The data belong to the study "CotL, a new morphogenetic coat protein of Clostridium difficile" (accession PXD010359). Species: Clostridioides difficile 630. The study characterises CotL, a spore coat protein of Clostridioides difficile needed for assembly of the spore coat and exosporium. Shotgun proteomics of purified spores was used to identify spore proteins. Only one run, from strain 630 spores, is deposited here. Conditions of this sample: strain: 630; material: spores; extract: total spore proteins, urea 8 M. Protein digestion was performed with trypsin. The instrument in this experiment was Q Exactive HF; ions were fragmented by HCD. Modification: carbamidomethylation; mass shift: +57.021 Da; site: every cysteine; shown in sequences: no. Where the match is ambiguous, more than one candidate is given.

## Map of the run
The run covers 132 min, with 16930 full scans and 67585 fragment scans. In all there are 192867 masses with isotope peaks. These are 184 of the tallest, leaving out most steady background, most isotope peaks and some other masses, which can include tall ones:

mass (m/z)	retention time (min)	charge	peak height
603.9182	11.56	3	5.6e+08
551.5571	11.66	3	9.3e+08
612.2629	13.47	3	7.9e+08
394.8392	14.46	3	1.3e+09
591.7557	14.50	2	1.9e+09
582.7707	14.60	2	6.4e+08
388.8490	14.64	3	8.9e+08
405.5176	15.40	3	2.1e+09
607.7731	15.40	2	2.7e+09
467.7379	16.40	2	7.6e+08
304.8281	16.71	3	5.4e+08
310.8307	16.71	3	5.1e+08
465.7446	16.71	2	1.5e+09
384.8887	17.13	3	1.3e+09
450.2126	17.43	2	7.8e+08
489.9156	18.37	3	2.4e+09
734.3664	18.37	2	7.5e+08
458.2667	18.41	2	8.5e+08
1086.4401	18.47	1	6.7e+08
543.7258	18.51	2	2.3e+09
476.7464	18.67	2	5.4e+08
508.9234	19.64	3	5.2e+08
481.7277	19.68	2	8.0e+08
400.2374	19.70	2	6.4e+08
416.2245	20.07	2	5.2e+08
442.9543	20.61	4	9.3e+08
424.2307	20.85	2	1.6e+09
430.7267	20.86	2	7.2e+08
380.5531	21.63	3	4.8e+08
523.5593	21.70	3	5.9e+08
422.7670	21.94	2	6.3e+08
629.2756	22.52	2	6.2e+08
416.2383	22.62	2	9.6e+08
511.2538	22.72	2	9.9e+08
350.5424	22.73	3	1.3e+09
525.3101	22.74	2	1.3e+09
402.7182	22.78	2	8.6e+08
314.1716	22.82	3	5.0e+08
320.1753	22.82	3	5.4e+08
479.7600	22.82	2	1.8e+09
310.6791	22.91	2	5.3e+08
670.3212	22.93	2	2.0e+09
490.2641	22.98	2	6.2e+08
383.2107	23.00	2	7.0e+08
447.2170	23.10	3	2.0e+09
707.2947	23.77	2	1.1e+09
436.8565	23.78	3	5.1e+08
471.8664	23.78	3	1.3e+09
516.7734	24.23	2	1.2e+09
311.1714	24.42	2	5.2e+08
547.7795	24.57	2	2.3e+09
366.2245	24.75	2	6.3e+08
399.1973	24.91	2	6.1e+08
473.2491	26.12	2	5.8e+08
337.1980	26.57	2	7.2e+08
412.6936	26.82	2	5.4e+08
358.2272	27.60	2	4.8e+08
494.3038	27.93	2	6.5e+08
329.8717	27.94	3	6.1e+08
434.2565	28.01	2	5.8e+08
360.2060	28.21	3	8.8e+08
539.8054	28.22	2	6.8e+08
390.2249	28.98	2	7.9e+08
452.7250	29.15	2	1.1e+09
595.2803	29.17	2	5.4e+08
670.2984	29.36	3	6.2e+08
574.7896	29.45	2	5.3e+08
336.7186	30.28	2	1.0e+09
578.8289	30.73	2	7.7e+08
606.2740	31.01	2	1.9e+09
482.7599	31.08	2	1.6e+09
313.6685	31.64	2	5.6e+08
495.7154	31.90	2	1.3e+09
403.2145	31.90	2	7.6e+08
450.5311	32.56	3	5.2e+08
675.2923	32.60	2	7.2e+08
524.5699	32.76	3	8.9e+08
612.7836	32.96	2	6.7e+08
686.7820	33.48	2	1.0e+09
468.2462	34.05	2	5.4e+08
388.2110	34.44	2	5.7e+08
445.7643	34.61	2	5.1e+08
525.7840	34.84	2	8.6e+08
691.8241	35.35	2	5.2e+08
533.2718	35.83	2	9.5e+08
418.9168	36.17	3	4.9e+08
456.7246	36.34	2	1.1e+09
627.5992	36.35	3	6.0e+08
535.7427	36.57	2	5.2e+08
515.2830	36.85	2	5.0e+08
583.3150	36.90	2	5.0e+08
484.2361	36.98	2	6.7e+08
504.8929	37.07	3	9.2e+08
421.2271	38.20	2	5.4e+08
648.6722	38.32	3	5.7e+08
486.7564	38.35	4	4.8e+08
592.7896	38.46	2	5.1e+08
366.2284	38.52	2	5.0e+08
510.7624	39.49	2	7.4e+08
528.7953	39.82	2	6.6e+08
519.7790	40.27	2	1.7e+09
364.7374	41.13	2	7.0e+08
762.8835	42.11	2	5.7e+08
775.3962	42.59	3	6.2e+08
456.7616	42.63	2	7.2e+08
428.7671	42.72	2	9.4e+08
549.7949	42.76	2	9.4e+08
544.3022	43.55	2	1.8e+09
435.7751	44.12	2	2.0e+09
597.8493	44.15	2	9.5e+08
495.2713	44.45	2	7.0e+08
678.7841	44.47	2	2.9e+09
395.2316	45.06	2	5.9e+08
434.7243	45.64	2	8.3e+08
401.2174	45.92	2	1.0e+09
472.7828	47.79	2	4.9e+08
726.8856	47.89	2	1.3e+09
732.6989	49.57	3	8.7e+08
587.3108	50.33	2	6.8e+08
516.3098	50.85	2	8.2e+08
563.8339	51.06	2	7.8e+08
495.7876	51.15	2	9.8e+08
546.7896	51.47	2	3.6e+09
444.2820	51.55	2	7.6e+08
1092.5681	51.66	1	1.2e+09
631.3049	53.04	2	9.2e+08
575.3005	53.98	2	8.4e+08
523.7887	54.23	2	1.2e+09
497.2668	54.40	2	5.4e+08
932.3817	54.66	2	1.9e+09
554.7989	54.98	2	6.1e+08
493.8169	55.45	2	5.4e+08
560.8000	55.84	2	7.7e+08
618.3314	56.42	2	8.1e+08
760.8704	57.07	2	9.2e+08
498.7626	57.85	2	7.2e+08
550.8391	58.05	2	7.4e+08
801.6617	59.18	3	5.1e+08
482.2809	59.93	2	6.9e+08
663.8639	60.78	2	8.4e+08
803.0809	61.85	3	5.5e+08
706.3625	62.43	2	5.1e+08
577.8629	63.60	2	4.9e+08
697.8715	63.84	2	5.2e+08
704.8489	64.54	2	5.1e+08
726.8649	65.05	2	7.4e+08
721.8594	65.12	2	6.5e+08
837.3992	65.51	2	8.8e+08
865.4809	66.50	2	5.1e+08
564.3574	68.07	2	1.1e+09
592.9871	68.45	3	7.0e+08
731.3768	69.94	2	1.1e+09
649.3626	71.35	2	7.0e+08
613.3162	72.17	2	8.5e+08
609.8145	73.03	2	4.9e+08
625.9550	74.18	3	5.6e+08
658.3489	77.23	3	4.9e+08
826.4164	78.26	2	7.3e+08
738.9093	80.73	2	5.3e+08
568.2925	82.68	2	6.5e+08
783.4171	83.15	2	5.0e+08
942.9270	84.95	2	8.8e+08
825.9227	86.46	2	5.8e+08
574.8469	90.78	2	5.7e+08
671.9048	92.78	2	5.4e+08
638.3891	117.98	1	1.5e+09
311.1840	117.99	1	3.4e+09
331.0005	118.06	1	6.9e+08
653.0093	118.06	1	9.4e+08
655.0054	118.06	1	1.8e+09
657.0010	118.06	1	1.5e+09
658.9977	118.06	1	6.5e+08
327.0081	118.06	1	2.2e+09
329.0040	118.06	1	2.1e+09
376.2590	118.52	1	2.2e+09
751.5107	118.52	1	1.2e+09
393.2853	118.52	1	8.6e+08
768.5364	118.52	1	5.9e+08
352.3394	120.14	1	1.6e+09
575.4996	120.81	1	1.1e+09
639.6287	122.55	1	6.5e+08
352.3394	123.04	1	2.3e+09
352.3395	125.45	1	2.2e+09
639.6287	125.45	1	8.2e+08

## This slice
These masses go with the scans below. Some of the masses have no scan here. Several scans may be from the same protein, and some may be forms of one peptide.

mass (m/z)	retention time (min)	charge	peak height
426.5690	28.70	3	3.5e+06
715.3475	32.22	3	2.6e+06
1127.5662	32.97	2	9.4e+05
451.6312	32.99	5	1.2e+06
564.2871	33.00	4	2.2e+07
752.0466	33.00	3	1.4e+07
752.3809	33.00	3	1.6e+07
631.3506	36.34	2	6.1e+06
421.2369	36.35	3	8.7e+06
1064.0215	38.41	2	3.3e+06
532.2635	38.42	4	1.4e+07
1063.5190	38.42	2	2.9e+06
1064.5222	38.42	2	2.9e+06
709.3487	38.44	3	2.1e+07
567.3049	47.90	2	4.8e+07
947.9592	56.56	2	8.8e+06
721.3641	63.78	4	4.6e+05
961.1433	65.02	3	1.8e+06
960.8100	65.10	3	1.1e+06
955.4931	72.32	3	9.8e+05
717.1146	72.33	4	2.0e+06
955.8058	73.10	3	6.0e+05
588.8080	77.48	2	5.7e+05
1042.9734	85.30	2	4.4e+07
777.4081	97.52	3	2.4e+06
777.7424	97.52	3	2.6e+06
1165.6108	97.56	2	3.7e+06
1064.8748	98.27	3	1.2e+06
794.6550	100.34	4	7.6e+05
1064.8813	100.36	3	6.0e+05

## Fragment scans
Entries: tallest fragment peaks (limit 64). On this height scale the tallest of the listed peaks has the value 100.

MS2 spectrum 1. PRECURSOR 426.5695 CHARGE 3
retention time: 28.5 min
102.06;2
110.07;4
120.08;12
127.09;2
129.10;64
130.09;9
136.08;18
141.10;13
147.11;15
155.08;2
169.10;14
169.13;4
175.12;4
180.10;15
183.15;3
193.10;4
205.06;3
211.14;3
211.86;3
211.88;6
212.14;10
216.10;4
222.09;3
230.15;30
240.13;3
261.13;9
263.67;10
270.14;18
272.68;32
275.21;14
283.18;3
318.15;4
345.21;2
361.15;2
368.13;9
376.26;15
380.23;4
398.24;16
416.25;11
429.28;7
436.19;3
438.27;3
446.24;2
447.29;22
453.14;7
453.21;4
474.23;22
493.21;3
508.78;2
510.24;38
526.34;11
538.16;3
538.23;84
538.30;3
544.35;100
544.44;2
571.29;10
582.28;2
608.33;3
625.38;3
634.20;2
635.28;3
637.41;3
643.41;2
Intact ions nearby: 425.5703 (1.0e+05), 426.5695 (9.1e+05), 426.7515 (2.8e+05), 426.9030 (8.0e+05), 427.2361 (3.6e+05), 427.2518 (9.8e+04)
Possible peptides:
* IM[+15.9949]GYGPVPATKK | 0.99
Source protein: Acetyl-CoA acetyltransferase (thlA, Q18AR0)
Assigned peaks: y1 (147.11), y2 (275.21), y3 (376.26), y4 (447.29), y5 (544.35), y5++ (272.68), y6 (643.41), b2 (261.13), b3 (318.15), b5 (538.23), b6 (635.28), y1-H2O (129.10), y1-NH3 (130.09), y4-H2O (429.28), y5-H2O (526.34), y5-H2O++ (263.67), b5-CH4SO (474.23), b6-CH4SO (571.29), a5 (510.24), GP-CO internal (127.09), PA-CO internal (141.10), GP internal (155.08), PA internal (169.10), M[+15.9949]G internal (205.06), TK-H2O internal (212.14), TK internal (230.15), PAT internal (270.14), M[+15.9949]GY internal (368.13), PATK internal (398.24), Y immonium (136.08)

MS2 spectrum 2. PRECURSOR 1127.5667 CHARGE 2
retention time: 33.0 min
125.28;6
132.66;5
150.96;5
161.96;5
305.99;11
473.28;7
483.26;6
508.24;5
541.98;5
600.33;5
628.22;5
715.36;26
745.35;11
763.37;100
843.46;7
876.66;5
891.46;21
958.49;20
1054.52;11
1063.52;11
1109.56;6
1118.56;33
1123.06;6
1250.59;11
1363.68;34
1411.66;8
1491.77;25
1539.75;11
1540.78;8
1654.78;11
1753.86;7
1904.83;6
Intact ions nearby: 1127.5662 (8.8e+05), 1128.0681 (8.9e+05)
Possible peptides:
* KGDTVVDKDEYIKPGTTMEK | 0.99
Source protein: Acetyl-CoA acetyltransferase (thlA, Q18AR0)
Assigned peaks: y4 (508.24), y7 (763.37), y8 (891.46), y12 (1411.66), y13 (1539.75), y14 (1654.78), y15 (1753.86), y19++ (1063.52), b6 (600.33), b7 (715.36), b8 (843.46), b9 (958.49), b11 (1250.59), b12 (1363.68), b13 (1491.77), b19++ (1054.52), y7-H2O (745.35), b5-H2O (483.26), precursor-H2O++ (1118.56)

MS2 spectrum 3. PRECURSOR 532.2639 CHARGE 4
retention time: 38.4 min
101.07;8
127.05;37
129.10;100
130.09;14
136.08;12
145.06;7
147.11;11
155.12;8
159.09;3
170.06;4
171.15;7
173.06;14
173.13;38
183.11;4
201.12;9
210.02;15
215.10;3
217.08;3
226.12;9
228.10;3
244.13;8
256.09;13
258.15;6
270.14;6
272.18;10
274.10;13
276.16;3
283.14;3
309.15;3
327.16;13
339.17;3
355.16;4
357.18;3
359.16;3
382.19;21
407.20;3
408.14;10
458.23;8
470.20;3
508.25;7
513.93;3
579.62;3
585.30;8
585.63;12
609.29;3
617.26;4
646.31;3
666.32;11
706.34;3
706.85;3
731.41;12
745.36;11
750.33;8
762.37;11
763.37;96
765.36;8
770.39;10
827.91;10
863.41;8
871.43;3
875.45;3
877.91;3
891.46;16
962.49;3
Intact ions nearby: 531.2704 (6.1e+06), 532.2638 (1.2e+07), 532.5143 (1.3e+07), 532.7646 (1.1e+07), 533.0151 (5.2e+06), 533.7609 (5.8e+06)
Relative to scan 2, this peptide measures about 128.09 Da lighter. The peaks in common include scan 2's y4, y7 and y8.
Possible peptides:
* GDTVVDKDEYIKPGTTMEK | 0.99
Source protein: Acetyl-CoA acetyltransferase (thlA, Q18AR0)
Assigned peaks: y1 (147.11), y2 (276.16), y3 (407.20), y4 (508.25), y5 (609.29), y6 (666.32), y7 (763.37), y7++ (382.19), y8 (891.46), y12++ (706.34), y13++ (770.39), y13+++ (513.93), y14++ (827.91), y15+++ (585.30), b2 (173.06), b3 (274.10), y1-H2O (129.10), y1-NH3 (130.09), y2-H2O (258.15), y7-H2O (745.36), b3-H2O (256.09), b4-H2O (355.16), a2 (145.06), TV-CO internal (173.13), TV-H2O internal (183.11), TV internal (201.12), VD internal (215.10), DT internal (217.08), DK internal (244.13), PGTT internal (357.18), DKD internal (359.16), DEY internal (408.14), VDKD internal (458.23), PGTTME internal (617.26), Y immonium (136.08), y15+++ 13C (585.63), y12++ 13C (706.85)

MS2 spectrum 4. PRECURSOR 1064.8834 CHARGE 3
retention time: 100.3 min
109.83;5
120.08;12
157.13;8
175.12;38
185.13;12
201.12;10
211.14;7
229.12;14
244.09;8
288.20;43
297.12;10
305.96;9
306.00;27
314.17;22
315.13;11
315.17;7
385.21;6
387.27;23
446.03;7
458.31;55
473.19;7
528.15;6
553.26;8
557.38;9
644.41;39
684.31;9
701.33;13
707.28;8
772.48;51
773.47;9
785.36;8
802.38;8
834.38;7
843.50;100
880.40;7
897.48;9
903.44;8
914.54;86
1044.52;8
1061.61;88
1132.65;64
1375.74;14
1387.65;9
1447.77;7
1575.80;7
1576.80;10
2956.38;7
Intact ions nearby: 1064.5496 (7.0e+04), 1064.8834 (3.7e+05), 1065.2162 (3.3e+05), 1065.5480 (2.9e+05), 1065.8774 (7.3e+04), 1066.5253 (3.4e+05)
Possible peptides:
* ALEAANM[+15.9949]TIEDIDLVEANEAFAAQSVAVIR via the M+2 peak | 0.80
* ALEAAN[+0.9840]M[+15.9949]TIEDIDLVEANEAFAAQSVAVIR via the M+1 peak | 0.05
Deamidation and a 13C precursor both add about 1 Da.
Source protein: Acetyl-CoA acetyltransferase (thlA, Q18AR0)
Assigned peaks, taking the likeliest candidate: y1 (175.12), y2 (288.20), y3 (387.27), y4 (458.31), y5 (557.38), y6 (644.41), y7 (772.48), y8 (843.50), y9 (914.54), y10 (1061.61), y11 (1132.65), y13 (1375.74), y15 (1575.80), b2 (185.13), b3 (314.17), b4 (385.21), b6-NH3 (553.26), a2 (157.13), DI-CO internal (201.12), DI internal (229.12), NE internal (244.09), EAN-H2O internal (297.12), EAN internal (315.13), QSV internal (315.17), EDID internal (473.19), F immonium (120.08), y15 13C (1576.80)

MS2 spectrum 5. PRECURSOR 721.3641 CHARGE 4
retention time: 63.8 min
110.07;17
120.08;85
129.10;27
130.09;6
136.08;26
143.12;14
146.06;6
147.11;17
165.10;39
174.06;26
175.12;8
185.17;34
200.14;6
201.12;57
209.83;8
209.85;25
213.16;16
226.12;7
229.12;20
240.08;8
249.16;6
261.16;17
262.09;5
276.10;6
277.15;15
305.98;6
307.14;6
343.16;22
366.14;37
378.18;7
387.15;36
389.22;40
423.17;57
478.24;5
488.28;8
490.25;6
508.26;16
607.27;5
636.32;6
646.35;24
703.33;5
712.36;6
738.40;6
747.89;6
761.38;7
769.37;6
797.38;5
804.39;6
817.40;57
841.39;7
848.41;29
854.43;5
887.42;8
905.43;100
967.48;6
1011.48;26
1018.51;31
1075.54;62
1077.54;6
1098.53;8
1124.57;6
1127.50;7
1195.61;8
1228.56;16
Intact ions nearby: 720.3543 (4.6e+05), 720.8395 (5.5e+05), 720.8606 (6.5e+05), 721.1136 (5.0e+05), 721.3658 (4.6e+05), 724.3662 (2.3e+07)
Possible peptides:
* DLNIDM[+15.9949]NKVNVNGGAIAIGHPIGCSGAR via the M+3 peak | 0.60
* DLNIDM[+15.9949]NKVNVN[+0.9840]GGAIAIGHPIGCSGAR via the M+2 peak | 0.25
Deamidation and a 13C precursor both add about 1 Da.
Source protein: Acetyl-CoA acetyltransferase (thlA, Q18AR0)
Assigned peaks, taking the likeliest candidate: y1 (175.12), y6 (607.27), y8 (817.40), y10 (1011.48), y11 (1124.57), y12 (1195.61), b2 (229.12), b3 (343.16), a2 (201.12), H immonium (110.07)

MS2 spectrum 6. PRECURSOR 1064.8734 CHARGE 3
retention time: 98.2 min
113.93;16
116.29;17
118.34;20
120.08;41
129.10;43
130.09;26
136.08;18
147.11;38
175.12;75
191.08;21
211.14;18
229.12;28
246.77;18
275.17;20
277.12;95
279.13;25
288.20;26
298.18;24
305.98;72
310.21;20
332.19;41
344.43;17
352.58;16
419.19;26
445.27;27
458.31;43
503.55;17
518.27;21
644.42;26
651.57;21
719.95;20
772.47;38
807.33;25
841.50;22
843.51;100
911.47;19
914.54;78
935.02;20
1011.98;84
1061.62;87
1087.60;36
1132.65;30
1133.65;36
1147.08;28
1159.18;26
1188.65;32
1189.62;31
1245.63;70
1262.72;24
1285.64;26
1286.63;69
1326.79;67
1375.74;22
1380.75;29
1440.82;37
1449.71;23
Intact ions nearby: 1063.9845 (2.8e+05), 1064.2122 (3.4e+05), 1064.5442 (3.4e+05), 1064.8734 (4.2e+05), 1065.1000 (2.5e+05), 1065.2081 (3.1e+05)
Possible peptides:
* ALEAANM[+15.9949]TIEDIDLVEANEAFAAQSVAVIR via the M+2 peak | 0.90
Source protein: Acetyl-CoA acetyltransferase (thlA, Q18AR0)
Assigned peaks: y1 (175.12), y2 (288.20), y4 (458.31), y6 (644.42), y7 (772.47), y8 (843.51), y9 (914.54), y10 (1061.62), y11 (1132.65), y13 (1375.74), EAFA internal (419.19), F immonium (120.08), y11 13C (1133.65)

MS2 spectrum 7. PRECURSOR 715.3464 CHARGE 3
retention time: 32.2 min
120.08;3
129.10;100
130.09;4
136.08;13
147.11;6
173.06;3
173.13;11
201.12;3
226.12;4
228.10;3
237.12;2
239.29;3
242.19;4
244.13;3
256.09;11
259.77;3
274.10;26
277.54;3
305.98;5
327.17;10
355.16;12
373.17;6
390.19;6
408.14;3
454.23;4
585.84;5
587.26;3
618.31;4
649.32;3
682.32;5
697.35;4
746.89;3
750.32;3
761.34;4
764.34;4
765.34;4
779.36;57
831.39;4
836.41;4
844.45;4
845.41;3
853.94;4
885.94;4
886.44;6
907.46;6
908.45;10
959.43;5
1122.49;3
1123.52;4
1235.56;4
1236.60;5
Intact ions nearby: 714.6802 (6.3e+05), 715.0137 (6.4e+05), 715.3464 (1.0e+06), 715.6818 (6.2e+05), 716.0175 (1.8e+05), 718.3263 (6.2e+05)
Possible peptides:
* GDTVVDKDEYIKPGTTM[+15.9949]EK via the M+2 peak | 0.99
Source protein: Acetyl-CoA acetyltransferase (thlA, Q18AR0)
Assigned peaks: y1 (147.11), y6 (682.32), y7 (779.36), y7++ (390.19), y8 (907.46), y8++ (454.23), b2 (173.06), b3 (274.10), b4 (373.17), b6 (587.26), b9 (959.43), b10 (1122.49), b11 (1235.56), y1-H2O (129.10), y1-NH3 (130.09), y6-CH4SO (618.31), y7-H2O (761.34), b3-H2O (256.09), b4-H2O (355.16), b7-H2O (697.35), TV-CO internal (173.13), TV internal (201.12), Y immonium (136.08)

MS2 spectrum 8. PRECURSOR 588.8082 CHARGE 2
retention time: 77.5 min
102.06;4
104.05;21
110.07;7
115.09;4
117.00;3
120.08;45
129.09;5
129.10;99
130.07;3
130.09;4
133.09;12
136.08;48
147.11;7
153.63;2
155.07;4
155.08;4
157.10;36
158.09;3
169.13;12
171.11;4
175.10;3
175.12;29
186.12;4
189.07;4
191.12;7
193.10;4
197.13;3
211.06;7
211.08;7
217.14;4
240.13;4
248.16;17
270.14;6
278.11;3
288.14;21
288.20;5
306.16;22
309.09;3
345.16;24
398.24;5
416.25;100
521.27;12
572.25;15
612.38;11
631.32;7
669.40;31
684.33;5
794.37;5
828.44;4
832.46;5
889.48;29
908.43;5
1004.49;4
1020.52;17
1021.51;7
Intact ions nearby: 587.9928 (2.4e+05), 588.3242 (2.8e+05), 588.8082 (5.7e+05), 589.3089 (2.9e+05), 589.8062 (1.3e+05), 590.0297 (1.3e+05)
Possible peptides:
* [+43.0058]-IMGYGPVPATK | 0.90
Source protein: Acetyl-CoA acetyltransferase (thlA, Q18AR0)
Assigned peaks: y1 (147.11), y2 (248.16), y4 (416.25), y6 (612.38), y7 (669.40), y8 (832.46), y9 (889.48), y10 (1020.52), b1 (157.10), b2 (288.14), b3 (345.16), y1-NH3 (130.09), y4-H2O (398.24), a1 (129.10), GP internal (155.08), PV-CO internal (169.13), MG internal (189.07), PV internal (197.13), PAT internal (270.14), GYG internal (278.11), M immonium (104.05), Y immonium (136.08)

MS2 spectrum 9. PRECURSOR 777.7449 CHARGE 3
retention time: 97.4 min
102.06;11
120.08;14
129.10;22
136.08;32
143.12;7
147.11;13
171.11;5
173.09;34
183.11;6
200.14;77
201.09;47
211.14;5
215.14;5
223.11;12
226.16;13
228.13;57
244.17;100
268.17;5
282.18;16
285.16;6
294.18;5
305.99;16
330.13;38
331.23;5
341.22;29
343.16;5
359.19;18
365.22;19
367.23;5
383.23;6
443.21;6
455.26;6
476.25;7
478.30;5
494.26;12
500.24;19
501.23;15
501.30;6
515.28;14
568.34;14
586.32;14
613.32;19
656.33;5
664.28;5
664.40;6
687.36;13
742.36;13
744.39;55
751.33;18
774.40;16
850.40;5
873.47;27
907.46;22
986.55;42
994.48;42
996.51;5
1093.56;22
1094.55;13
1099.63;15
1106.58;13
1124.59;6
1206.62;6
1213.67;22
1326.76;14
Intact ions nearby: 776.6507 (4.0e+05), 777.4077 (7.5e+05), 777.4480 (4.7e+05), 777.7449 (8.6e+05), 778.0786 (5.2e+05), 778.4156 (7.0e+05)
Possible peptides:
* AEELGIEPLATIVSYGTAGVDPK via the M+1 peak | 0.99
Source protein: Acetyl-CoA acetyltransferase (thlA, Q18AR0)
Assigned peaks: y1 (147.11), y2 (244.17), y3 (359.19), y5 (515.28), y6 (586.32), y7 (687.36), y8 (744.39), y9 (907.46), y10 (994.48), y11 (1093.56), y12 (1206.62), b2 (201.09), b3 (330.13), b4 (443.21), b5 (500.24), b6 (613.32), b7 (742.36), b11 (1124.59), y1-H2O (129.10), y2-H2O (226.16), y6-NH3++ (285.16), b11-H2O (1106.58), a2 (173.09), LG-CO internal (143.12), LG internal (171.11), PL internal (211.14), TI internal (215.14), AGV internal (228.13), PLA internal (282.18), AGVD internal (343.16), PLAT internal (383.23), E immonium (102.06), Y immonium (136.08)

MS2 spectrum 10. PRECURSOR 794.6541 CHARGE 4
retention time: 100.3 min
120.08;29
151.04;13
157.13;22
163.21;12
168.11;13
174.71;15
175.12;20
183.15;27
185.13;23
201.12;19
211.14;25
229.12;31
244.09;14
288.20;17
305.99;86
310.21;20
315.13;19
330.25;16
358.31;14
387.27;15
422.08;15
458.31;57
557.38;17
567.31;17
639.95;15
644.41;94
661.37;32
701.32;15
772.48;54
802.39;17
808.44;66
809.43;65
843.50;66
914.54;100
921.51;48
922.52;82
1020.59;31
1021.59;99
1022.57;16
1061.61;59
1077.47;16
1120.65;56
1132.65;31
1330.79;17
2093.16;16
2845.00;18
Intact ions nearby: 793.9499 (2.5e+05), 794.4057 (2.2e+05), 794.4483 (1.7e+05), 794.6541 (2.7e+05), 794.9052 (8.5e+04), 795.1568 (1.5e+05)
Possible peptides:
* ALEAANMTIEDIDLVEANEAFAAQSVAVIR via the M+1 peak | 0.85
* ALEAANMTIEDIDLVEAN[+0.9840]EAFAAQSVAVIR | 0.05
Deamidation and a 13C precursor both add about 1 Da.
Source protein: Acetyl-CoA acetyltransferase (thlA, Q18AR0)
Assigned peaks, taking the likeliest candidate: y1 (175.12), y2 (288.20), y3 (387.27), y4 (458.31), y5 (557.38), y6 (644.41), y7 (772.48), y8 (843.50), y9 (914.54), y10 (1061.61), y11 (1132.65), b2 (185.13), b7 (701.32), b8 (802.39), a2 (157.13), DI-CO internal (201.12), DI internal (229.12), NE internal (244.09), F immonium (120.08)

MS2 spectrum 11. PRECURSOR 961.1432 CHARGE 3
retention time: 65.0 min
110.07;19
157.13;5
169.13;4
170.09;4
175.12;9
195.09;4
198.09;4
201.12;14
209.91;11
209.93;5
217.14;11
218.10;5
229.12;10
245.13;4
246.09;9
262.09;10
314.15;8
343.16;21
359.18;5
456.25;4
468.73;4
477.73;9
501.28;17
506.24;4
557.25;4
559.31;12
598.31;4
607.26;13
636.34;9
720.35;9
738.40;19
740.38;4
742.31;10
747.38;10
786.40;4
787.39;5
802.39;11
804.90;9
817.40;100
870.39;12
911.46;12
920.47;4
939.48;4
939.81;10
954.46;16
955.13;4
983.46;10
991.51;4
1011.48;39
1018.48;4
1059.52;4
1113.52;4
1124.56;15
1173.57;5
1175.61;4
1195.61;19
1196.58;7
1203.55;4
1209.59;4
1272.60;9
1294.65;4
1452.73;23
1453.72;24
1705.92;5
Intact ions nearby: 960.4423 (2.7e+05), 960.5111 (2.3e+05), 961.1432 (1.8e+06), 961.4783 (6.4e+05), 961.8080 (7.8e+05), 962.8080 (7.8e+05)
Possible peptides:
* DLNIDM[+15.9949]NKVNVN[+0.9840]GGAIAIGHPIGCSGAR via the M+1 peak | 0.90
Source protein: Acetyl-CoA acetyltransferase (thlA, Q18AR0)
Assigned peaks: y1 (175.12), y6 (607.26), y7 (720.35), y8 (817.40), y9 (954.46), y9++ (477.73), y10 (1011.48), y10++ (506.24), y11 (1124.56), y12 (1195.61), y12++ (598.31), y16++ (747.38), y17++ (804.90), y19++ (911.46), b2 (229.12), b3 (343.16), b9 (1059.52), b10 (1173.57), y9-H2O++ (468.73), a2 (201.12), precursor-CH4SO+++ (939.48), precursor-NH3+++ (955.13), GH internal (195.09), M[+15.9949]N internal (262.09), H immonium (110.07), precursor-CH4SO+++ 13C (939.81)

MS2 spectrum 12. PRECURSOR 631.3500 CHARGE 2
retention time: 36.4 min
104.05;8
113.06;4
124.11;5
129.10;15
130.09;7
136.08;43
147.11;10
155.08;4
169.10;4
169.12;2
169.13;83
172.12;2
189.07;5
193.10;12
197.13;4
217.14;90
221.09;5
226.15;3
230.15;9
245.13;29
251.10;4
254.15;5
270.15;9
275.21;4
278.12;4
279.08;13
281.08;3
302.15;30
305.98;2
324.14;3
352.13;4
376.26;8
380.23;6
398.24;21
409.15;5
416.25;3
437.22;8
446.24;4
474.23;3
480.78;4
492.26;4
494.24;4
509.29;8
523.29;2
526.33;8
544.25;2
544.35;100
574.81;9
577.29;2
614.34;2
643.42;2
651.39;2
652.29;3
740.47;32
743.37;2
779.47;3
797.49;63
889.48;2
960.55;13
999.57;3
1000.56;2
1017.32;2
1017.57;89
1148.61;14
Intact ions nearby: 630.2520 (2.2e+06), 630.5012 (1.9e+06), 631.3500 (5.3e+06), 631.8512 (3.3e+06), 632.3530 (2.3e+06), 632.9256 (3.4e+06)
Relative to scan 1, the neutral mass is about 16.00 Da lighter. Recurring here: that scan's y1, y2, y3, y5 and y6. Shifted by that mass: scan 1's b2 to 245.13, b3 to 302.15.
Possible peptides:
* IMGYGPVPATKK | 0.99
Source protein: Acetyl-CoA acetyltransferase (thlA, Q18AR0)
Assigned peaks: y1 (147.11), y2 (275.21), y3 (376.26), y5 (544.35), y6 (643.42), y7 (740.47), y8 (797.49), y9 (960.55), y9++ (480.78), y10 (1017.57), y10++ (509.29), y11 (1148.61), y11++ (574.81), b2 (245.13), b3 (302.15), y1-H2O (129.10), y1-NH3 (130.09), y5-H2O (526.33), y8-H2O (779.47), y10-H2O (999.57), a2 (217.14), GP internal (155.08), PA internal (169.10), PV-CO internal (169.13), MG internal (189.07), GY-CO internal (193.10), PV internal (197.13), GY internal (221.09), TK internal (230.15), GPV internal (254.15), PAT internal (270.15), GYG internal (278.12), MGY internal (352.13), PATK internal (398.24), MGYG internal (409.15), M immonium (104.05), Y immonium (136.08)

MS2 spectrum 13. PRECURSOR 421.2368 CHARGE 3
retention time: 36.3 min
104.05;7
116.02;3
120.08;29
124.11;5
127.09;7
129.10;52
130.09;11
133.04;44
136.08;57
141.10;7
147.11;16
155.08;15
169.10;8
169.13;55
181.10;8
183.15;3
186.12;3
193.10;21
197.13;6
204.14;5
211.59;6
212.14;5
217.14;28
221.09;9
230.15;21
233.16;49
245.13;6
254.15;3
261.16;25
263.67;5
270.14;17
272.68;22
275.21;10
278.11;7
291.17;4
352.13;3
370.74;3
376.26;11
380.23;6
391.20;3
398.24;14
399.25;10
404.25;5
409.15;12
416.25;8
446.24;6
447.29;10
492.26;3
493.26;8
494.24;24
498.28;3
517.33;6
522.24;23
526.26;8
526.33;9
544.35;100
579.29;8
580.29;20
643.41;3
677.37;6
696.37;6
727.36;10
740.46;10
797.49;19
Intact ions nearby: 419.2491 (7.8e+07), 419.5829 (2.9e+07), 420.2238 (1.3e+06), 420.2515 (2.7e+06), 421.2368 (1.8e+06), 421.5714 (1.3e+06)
Same neutral mass as scan 12, in a different charge state and at about the same time. Recurring here: that scan's b2, y1, y2, y3, y5, y6, y7 and y8.
Possible peptides:
* IMGYGPVPATKK | 0.99
Source protein: Acetyl-CoA acetyltransferase (thlA, Q18AR0)
Assigned peaks: y1 (147.11), y2 (275.21), y3 (376.26), y4 (447.29), y5 (544.35), y5++ (272.68), y6 (643.41), y7 (740.46), y7++ (370.74), y8 (797.49), y8++ (399.25), b2 (245.13), b5 (522.24), y1-H2O (129.10), y1-NH3 (130.09), y5-H2O (526.33), y5-H2O++ (263.67), a2 (217.14), a5 (494.24), GPV internal (254.15), PAT internal (270.14), GYG internal (278.11), MGY internal (352.13), PATK internal (398.24), MGYG internal (409.15), M immonium (104.05), Y immonium (136.08)

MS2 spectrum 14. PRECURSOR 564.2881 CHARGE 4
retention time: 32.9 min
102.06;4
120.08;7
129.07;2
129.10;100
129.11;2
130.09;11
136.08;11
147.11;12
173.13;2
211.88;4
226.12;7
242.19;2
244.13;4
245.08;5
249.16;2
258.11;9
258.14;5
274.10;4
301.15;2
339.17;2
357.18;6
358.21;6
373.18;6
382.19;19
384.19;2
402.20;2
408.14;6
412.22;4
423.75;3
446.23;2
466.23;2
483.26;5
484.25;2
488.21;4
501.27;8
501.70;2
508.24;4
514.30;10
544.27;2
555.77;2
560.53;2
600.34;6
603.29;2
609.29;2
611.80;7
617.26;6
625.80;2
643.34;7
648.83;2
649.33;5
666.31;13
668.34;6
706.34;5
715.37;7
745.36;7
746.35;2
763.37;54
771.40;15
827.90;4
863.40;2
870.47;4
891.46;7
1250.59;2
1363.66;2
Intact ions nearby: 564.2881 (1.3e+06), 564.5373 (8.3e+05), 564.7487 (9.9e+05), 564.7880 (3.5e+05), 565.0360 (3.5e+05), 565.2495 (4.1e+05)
The same neutral mass as scan 2, in a different charge state and at about the same time. Recurring here: that scan's b6, b7, b11, b12, y4, y7 and y8.
Possible peptides:
* KGDTVVDKDEYIKPGTTMEK | 0.99
Source protein: Acetyl-CoA acetyltransferase (thlA, Q18AR0)
Assigned peaks: y1 (147.11), y4 (508.24), y5 (609.29), y6 (666.31), y7 (763.37), y7++ (382.19), y8 (891.46), y8++ (446.23), y11++ (648.83), y12++ (706.34), y14++ (827.90), b3 (301.15), b4 (402.20), b5 (501.27), b6 (600.34), b7 (715.37), b10++ (544.27), b11 (1250.59), b11++ (625.80), b12 (1363.66), y1-H2O (129.10), y1-NH3 (130.09), y2-H2O (258.14), y7-H2O (745.36), y7-NH3 (746.35), y7-H2O++ (373.18), b4-H2O (384.19), b5-H2O (483.26), b5-NH3 (484.25), IK internal (242.19), DK internal (244.13), DE internal (245.08), GDT internal (274.10), PGTT internal (357.18), DEY internal (408.14), PGTTME internal (617.26), E immonium (102.06), Y immonium (136.08)

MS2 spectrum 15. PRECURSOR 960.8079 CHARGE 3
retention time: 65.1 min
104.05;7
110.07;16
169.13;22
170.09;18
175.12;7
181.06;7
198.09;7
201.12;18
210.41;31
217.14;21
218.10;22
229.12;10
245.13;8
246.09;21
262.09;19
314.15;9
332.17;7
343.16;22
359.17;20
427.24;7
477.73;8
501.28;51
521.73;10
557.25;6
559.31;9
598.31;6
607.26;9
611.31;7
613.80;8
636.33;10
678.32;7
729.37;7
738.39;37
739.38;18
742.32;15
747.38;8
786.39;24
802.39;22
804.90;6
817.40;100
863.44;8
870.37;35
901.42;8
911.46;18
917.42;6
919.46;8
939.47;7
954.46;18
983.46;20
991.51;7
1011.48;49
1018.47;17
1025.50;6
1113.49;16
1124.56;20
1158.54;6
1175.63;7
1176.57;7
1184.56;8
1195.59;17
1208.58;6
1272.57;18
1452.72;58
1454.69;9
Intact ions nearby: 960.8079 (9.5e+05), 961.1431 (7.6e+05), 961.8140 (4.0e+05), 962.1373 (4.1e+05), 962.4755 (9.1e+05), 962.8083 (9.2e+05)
Possible peptides:
* DLNIDM[+15.9949]NKVNVN[+0.9840]GGAIAIGHPIGCSGAR | 0.90
Source protein: Acetyl-CoA acetyltransferase (thlA, Q18AR0)
Assigned peaks: y1 (175.12), y6 (607.26), y8 (817.40), y9 (954.46), y9++ (477.73), y10 (1011.48), y11 (1124.56), y12 (1195.59), y12++ (598.31), y16++ (747.38), y17++ (804.90), y19++ (911.46), b2 (229.12), b3 (343.16), y16-H2O++ (738.39), a2 (201.12), precursor-CH4SO+++ (939.47), M immonium (104.05), H immonium (110.07)

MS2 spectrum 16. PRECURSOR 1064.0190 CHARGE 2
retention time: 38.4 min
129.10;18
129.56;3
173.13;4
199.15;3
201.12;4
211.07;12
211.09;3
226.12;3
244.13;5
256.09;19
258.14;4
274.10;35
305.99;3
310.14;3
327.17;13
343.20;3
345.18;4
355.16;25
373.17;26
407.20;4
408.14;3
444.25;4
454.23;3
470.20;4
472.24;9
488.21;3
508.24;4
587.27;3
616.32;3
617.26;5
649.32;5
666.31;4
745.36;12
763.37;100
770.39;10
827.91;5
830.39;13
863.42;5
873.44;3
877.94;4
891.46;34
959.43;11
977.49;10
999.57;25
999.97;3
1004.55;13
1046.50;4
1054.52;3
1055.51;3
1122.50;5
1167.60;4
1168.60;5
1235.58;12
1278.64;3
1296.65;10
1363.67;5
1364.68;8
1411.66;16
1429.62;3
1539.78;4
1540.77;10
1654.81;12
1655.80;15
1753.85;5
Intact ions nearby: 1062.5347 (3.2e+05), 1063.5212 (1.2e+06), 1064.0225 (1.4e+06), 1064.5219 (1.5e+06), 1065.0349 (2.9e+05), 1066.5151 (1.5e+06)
Possible peptides:
* GDTVVDKDEYIKPGTTMEK via the M+1 peak | 0.99
Source protein: Acetyl-CoA acetyltransferase (thlA, Q18AR0)
Assigned peaks: y3 (407.20), y4 (508.24), y6 (666.31), y7 (763.37), y8 (891.46), y9 (1004.55), y10 (1167.60), y11 (1296.65), y12 (1411.66), y13 (1539.78), y13++ (770.39), y14 (1654.81), y14++ (827.91), y15 (1753.85), y17++ (977.49), b3 (274.10), b4 (373.17), b5 (472.24), b6 (587.27), b8 (830.39), b9 (959.43), b10 (1122.50), b11 (1235.58), b12 (1363.67), y1-H2O (129.10), y2-H2O (258.14), y7-H2O (745.36), y8-H2O (873.44), y11-H2O (1278.64), b3-H2O (256.09), b4-H2O (355.16), b5-H2O (454.23), a4 (345.18), precursor-H2O++ (1054.52), TV-CO internal (173.13), TV internal (201.12), DK internal (244.13), VDK internal (343.20), DEY internal (408.14), PGTTME internal (617.26), y10 13C (1168.60), b12 13C (1364.68), y13 13C (1540.77), y14 13C (1655.80)

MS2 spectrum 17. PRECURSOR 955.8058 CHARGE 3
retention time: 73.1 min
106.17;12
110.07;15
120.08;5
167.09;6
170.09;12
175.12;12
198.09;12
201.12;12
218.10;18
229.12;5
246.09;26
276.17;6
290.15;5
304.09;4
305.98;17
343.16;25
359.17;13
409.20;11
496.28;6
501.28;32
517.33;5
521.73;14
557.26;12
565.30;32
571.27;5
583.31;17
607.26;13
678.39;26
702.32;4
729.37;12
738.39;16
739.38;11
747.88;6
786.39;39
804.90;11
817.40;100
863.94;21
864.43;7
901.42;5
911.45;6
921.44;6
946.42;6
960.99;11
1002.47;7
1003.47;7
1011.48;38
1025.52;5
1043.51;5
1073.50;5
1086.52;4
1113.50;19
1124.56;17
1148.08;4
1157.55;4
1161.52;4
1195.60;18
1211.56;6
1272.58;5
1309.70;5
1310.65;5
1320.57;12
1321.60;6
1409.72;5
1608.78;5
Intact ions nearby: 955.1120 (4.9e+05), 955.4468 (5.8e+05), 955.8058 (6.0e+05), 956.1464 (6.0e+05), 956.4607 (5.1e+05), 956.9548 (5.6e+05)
Possible peptides:
* DLNIDMNKVNVN[+0.9840]GGAIAIGHPIGCSGAR via the M+1 peak | 0.90
Source protein: Acetyl-CoA acetyltransferase (thlA, Q18AR0)
Assigned peaks: y1 (175.12), y6 (607.26), y8 (817.40), y8++ (409.20), y10 (1011.48), y11 (1124.56), y12 (1195.60), y17 (1608.78), y17++ (804.90), y19++ (911.45), y20++ (960.99), b2 (229.12), b3 (343.16), b5 (571.27), b6 (702.32), b9 (1043.51), b10 (1157.55), y16-H2O++ (738.39), b9-H2O (1025.52), a2 (201.12), MN-CO internal (218.10), MN internal (246.09), H immonium (110.07)

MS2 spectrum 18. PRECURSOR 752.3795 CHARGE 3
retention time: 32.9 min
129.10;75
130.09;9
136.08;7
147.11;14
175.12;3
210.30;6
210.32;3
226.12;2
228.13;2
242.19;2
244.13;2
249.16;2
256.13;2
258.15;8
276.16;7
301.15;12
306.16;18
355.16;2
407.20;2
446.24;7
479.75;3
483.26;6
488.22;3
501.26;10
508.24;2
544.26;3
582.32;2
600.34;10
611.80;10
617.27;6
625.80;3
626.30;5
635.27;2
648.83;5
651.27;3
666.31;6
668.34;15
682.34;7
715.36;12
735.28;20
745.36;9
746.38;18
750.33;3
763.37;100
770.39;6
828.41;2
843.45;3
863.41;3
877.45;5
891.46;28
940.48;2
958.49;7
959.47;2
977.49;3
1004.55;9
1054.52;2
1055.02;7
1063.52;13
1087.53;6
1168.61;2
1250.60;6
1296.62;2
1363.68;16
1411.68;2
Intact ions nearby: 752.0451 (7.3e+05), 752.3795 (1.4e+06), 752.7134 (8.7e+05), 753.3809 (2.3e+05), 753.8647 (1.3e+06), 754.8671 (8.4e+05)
Possible peptides:
* KGDTVVDKDEYIKPGTTMEK via the M+1 peak | 0.99
Source protein: Acetyl-CoA acetyltransferase (thlA, Q18AR0)
Assigned peaks: y1 (147.11), y2 (276.16), y3 (407.20), y4 (508.24), y6 (666.31), y7 (763.37), y8 (891.46), y8++ (446.24), y9 (1004.55), y11++ (648.83), y12 (1411.68), y13++ (770.39), y15++ (877.45), y17++ (977.49), y19++ (1063.52), b3 (301.15), b5 (501.26), b6 (600.34), b7 (715.36), b8 (843.45), b9 (958.49), b9++ (479.75), b10 (1087.53), b10++ (544.26), b11 (1250.60), b11++ (625.80), b12 (1363.68), b12++ (682.34), b13++ (746.38), b19++ (1054.52), y1-H2O (129.10), y1-NH3 (130.09), y2-H2O (258.15), y7-H2O (745.36), y19-NH3++ (1055.02), b5-H2O (483.26), b6-H2O (582.32), b9-H2O (940.48), IK internal (242.19), DK internal (244.13), PGT internal (256.13), PGTTM internal (488.22), Y immonium (136.08), b11++ 13C (626.30)

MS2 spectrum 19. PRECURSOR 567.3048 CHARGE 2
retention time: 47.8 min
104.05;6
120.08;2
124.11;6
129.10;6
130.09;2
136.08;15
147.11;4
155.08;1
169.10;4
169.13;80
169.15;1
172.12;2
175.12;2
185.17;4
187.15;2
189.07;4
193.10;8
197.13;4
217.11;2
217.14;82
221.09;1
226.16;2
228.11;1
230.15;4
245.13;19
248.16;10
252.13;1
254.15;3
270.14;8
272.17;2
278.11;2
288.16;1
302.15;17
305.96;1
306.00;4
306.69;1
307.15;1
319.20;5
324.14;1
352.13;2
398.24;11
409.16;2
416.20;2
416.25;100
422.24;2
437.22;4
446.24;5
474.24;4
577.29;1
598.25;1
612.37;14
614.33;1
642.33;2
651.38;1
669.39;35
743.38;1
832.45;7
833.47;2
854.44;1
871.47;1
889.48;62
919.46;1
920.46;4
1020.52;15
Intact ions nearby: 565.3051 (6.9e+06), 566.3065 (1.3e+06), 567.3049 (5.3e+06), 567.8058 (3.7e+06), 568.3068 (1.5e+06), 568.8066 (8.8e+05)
Relative to scan 8, the neutral mass is about 43.01 Da lighter. Shared peaks include scan 8's y1, y2, y4, y6, y7, y8, y9 and y10. Moved by the same mass: scan 8's b2 to 245.13, b3 to 302.15.
Possible peptides:
* IMGYGPVPATK | 0.99
Source protein: Acetyl-CoA acetyltransferase (thlA, Q18AR0)
Assigned peaks: y1 (147.11), y2 (248.16), y3 (319.20), y4 (416.25), y6 (612.37), y6++ (306.69), y7 (669.39), y8 (832.45), y9 (889.48), y10 (1020.52), b2 (245.13), b3 (302.15), y1-H2O (129.10), y1-NH3 (130.09), y2-H2O (230.15), y4-H2O (398.24), y7-H2O (651.38), y9-H2O (871.47), a2 (217.14), GP internal (155.08), PA internal (169.10), PV-CO internal (169.13), MG internal (189.07), GY-CO internal (193.10), PV internal (197.13), GY internal (221.09), PAT-H2O internal (252.13), GPV internal (254.15), PAT internal (270.14), GYG internal (278.11), MGY internal (352.13), MGYG internal (409.16), M immonium (104.05), Y immonium (136.08)

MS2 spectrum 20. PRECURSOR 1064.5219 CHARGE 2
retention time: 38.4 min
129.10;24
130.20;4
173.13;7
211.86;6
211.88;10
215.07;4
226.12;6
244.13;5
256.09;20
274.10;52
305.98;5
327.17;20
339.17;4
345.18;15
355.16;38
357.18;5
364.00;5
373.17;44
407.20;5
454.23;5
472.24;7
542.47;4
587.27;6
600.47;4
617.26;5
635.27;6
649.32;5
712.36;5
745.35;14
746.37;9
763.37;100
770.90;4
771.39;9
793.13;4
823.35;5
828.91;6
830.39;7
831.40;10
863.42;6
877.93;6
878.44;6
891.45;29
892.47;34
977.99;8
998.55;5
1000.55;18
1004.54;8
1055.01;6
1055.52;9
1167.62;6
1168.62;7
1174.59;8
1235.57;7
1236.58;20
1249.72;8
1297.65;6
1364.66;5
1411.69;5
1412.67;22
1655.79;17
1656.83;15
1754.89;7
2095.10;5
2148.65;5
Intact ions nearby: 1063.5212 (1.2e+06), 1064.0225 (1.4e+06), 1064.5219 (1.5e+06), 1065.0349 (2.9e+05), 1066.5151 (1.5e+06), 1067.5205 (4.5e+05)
Possible peptides:
* GDTVVDKDEYIKPGTTMEK via the M+2 peak | 0.99
Source protein: Acetyl-CoA acetyltransferase (thlA, Q18AR0)
Assigned peaks: y3 (407.20), y7 (763.37), y8 (891.45), y9 (1004.54), y10 (1167.62), y12 (1411.69), b3 (274.10), b4 (373.17), b5 (472.24), b6 (587.27), b8 (830.39), b11 (1235.57), y1-H2O (129.10), y7-H2O (745.35), b3-H2O (256.09), b4-H2O (355.16), b5-H2O (454.23), a4 (345.18), precursor-NH3++ (1055.01), DK internal (244.13), PGTTME internal (617.26), b8 13C (831.40), precursor-NH3++ 13C (1055.52), y10 13C (1168.62), b11 13C (1236.58)

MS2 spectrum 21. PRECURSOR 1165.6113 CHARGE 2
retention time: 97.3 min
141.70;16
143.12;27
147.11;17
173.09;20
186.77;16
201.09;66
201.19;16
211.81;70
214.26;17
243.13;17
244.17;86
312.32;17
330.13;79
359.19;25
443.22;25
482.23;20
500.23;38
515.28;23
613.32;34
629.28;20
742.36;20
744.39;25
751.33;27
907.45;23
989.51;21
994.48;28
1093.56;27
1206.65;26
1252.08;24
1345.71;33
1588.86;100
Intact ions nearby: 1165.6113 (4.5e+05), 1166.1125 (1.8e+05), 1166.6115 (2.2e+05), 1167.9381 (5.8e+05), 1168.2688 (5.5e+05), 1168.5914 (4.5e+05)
Possible peptides:
* AEELGIEPLATIVSYGTAGVDPK | 0.99
Source protein: Acetyl-CoA acetyltransferase (thlA, Q18AR0)
Assigned peaks: y1 (147.11), y2 (244.17), y3 (359.19), y5 (515.28), y8 (744.39), y9 (907.45), y10 (994.48), y11 (1093.56), y12 (1206.65), y16 (1588.86), b2 (201.09), b3 (330.13), b5 (500.23), b6 (613.32), b7 (742.36), b5-H2O (482.23), a2 (173.09), EL internal (243.13)

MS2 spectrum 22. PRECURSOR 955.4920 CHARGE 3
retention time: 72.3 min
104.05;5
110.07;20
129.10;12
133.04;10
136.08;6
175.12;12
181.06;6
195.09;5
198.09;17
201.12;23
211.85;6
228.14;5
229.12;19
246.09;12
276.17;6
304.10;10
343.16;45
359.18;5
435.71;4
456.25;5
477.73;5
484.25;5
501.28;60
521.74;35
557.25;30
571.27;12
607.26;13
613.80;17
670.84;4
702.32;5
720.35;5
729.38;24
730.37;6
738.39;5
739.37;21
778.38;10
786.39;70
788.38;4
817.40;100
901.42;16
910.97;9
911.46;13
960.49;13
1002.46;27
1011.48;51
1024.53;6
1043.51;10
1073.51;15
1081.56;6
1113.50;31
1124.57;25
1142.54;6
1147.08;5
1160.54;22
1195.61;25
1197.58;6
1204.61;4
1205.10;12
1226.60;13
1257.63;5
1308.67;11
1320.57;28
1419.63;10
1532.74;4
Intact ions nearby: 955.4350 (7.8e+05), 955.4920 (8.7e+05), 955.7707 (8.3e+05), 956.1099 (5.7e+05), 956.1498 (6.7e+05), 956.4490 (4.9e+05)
Possible peptides:
* DLNIDMNKVNVNGGAIAIGHPIGCSGAR via the M+1 peak | 0.90
Source protein: Acetyl-CoA acetyltransferase (thlA, Q18AR0)
Assigned peaks: y1 (175.12), y6 (607.26), y7 (720.35), y8 (817.40), y9++ (477.73), y10 (1011.48), y11 (1124.57), y12 (1195.61), y13 (1308.67), y19++ (910.97), y20++ (960.49), y21++ (1024.53), y22++ (1081.56), y23++ (1147.08), y24++ (1204.61), b2 (229.12), b3 (343.16), b4 (456.25), b5 (571.27), b6 (702.32), b9 (1043.51), b15++ (778.38), y16-H2O++ (738.39), a2 (201.12), GH internal (195.09), LN internal (228.14), MN internal (246.09), M immonium (104.05), H immonium (110.07), C(cam) immonium (133.04)

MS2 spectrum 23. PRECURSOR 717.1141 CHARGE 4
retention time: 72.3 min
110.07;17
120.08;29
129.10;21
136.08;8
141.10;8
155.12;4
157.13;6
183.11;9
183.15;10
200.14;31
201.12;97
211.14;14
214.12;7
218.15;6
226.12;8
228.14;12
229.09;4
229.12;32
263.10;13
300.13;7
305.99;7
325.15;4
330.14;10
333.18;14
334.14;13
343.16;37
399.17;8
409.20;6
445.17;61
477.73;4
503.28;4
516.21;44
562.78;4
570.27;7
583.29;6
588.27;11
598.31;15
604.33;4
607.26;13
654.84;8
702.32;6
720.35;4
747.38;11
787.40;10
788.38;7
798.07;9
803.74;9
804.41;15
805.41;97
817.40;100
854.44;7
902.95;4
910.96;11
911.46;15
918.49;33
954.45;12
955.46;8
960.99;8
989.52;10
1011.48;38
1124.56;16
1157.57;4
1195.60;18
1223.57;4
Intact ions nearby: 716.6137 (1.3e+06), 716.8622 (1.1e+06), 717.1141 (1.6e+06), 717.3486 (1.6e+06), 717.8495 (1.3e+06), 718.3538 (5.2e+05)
Possible peptides:
* DLNIDMNKVNVNGGAIAIGHPIGCSGAR via the M+2 peak | 0.80
* DLNIDMNKVNVN[+0.9840]GGAIAIGHPIGCSGAR via the M+1 peak | 0.15
Deamidation and a 13C precursor both add about 1 Da.
Source protein: Acetyl-CoA acetyltransferase (thlA, Q18AR0)
Assigned peaks, taking the likeliest candidate: y6 (607.26), y7 (720.35), y8 (817.40), y8++ (409.20), y9 (954.45), y9++ (477.73), y10 (1011.48), y11 (1124.56), y11++ (562.78), y12 (1195.60), y12++ (598.31), y13++ (654.84), y16++ (747.38), y17++ (804.41), y19++ (910.96), b2 (229.12), b3 (343.16), b6 (702.32), b10 (1157.57), b3-H2O (325.15), b10-H2O++ (570.27), a2 (201.12), PI-CO internal (183.15), LN-CO internal (200.14), PI internal (211.14), VN internal (214.12), LN internal (228.14), NGG internal (229.09), NGGA internal (300.13), H immonium (110.07), y19++ 13C (911.46)

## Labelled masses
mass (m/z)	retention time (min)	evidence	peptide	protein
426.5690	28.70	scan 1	IM[+15.9949]GYGPVPATKK	thlA
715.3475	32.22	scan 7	GDTVVDKDEYIKPGTTM[+15.9949]EK via the M+2 peak	thlA
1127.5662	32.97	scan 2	KGDTVVDKDEYIKPGTTMEK	thlA
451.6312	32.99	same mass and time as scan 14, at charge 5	KGDTVVDKDEYIKPGTTMEK	thlA
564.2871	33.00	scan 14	KGDTVVDKDEYIKPGTTMEK	thlA
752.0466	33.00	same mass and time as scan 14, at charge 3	KGDTVVDKDEYIKPGTTMEK	thlA
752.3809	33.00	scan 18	KGDTVVDKDEYIKPGTTMEK via the M+1 peak	thlA
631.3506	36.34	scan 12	IMGYGPVPATKK	thlA
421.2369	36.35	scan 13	IMGYGPVPATKK	thlA
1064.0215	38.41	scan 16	GDTVVDKDEYIKPGTTMEK via the M+1 peak	thlA
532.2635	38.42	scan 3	GDTVVDKDEYIKPGTTMEK	thlA
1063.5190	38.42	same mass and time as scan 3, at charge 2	GDTVVDKDEYIKPGTTMEK	thlA
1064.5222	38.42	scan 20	GDTVVDKDEYIKPGTTMEK via the M+2 peak	thlA
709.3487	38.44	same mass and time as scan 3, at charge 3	GDTVVDKDEYIKPGTTMEK	thlA
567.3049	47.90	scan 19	IMGYGPVPATK	thlA
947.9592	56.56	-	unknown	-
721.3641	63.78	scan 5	DLNIDM[+15.9949]NKVNVNGGAIAIGHPIGCSGAR via the M+3 peak (uncertain)	thlA
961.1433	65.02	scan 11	DLNIDM[+15.9949]NKVNVN[+0.9840]GGAIAIGHPIGCSGAR via the M+1 peak	thlA
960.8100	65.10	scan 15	DLNIDM[+15.9949]NKVNVN[+0.9840]GGAIAIGHPIGCSGAR	thlA
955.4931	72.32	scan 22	DLNIDMNKVNVNGGAIAIGHPIGCSGAR via the M+1 peak	thlA
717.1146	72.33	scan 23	DLNIDMNKVNVNGGAIAIGHPIGCSGAR via the M+2 peak (uncertain)	thlA
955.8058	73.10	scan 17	DLNIDMNKVNVN[+0.9840]GGAIAIGHPIGCSGAR via the M+1 peak	thlA
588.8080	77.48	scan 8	[+43.0058]-IMGYGPVPATK	thlA
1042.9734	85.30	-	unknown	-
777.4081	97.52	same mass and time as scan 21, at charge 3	AEELGIEPLATIVSYGTAGVDPK	thlA
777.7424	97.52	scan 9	AEELGIEPLATIVSYGTAGVDPK via the M+1 peak	thlA
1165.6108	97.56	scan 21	AEELGIEPLATIVSYGTAGVDPK	thlA
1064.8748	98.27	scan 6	ALEAANM[+15.9949]TIEDIDLVEANEAFAAQSVAVIR via the M+2 peak	thlA
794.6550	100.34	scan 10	ALEAANMTIEDIDLVEANEAFAAQSVAVIR via the M+1 peak	thlA
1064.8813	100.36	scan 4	ALEAANM[+15.9949]TIEDIDLVEANEAFAAQSVAVIR via the M+2 peak (uncertain)	thlA

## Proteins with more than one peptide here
- Scans 1, 2, 3, 4, 5, 6, 7, 8, 9, 10, 11, 12, 13, 14, 15, 16, 17, 18, 19, 20, 21, 22 and 23: 7 peptides of Acetyl-CoA acetyltransferase (thlA, Q18AR0). These scans cover residues 208-227 and 264-356 of its 391 residues.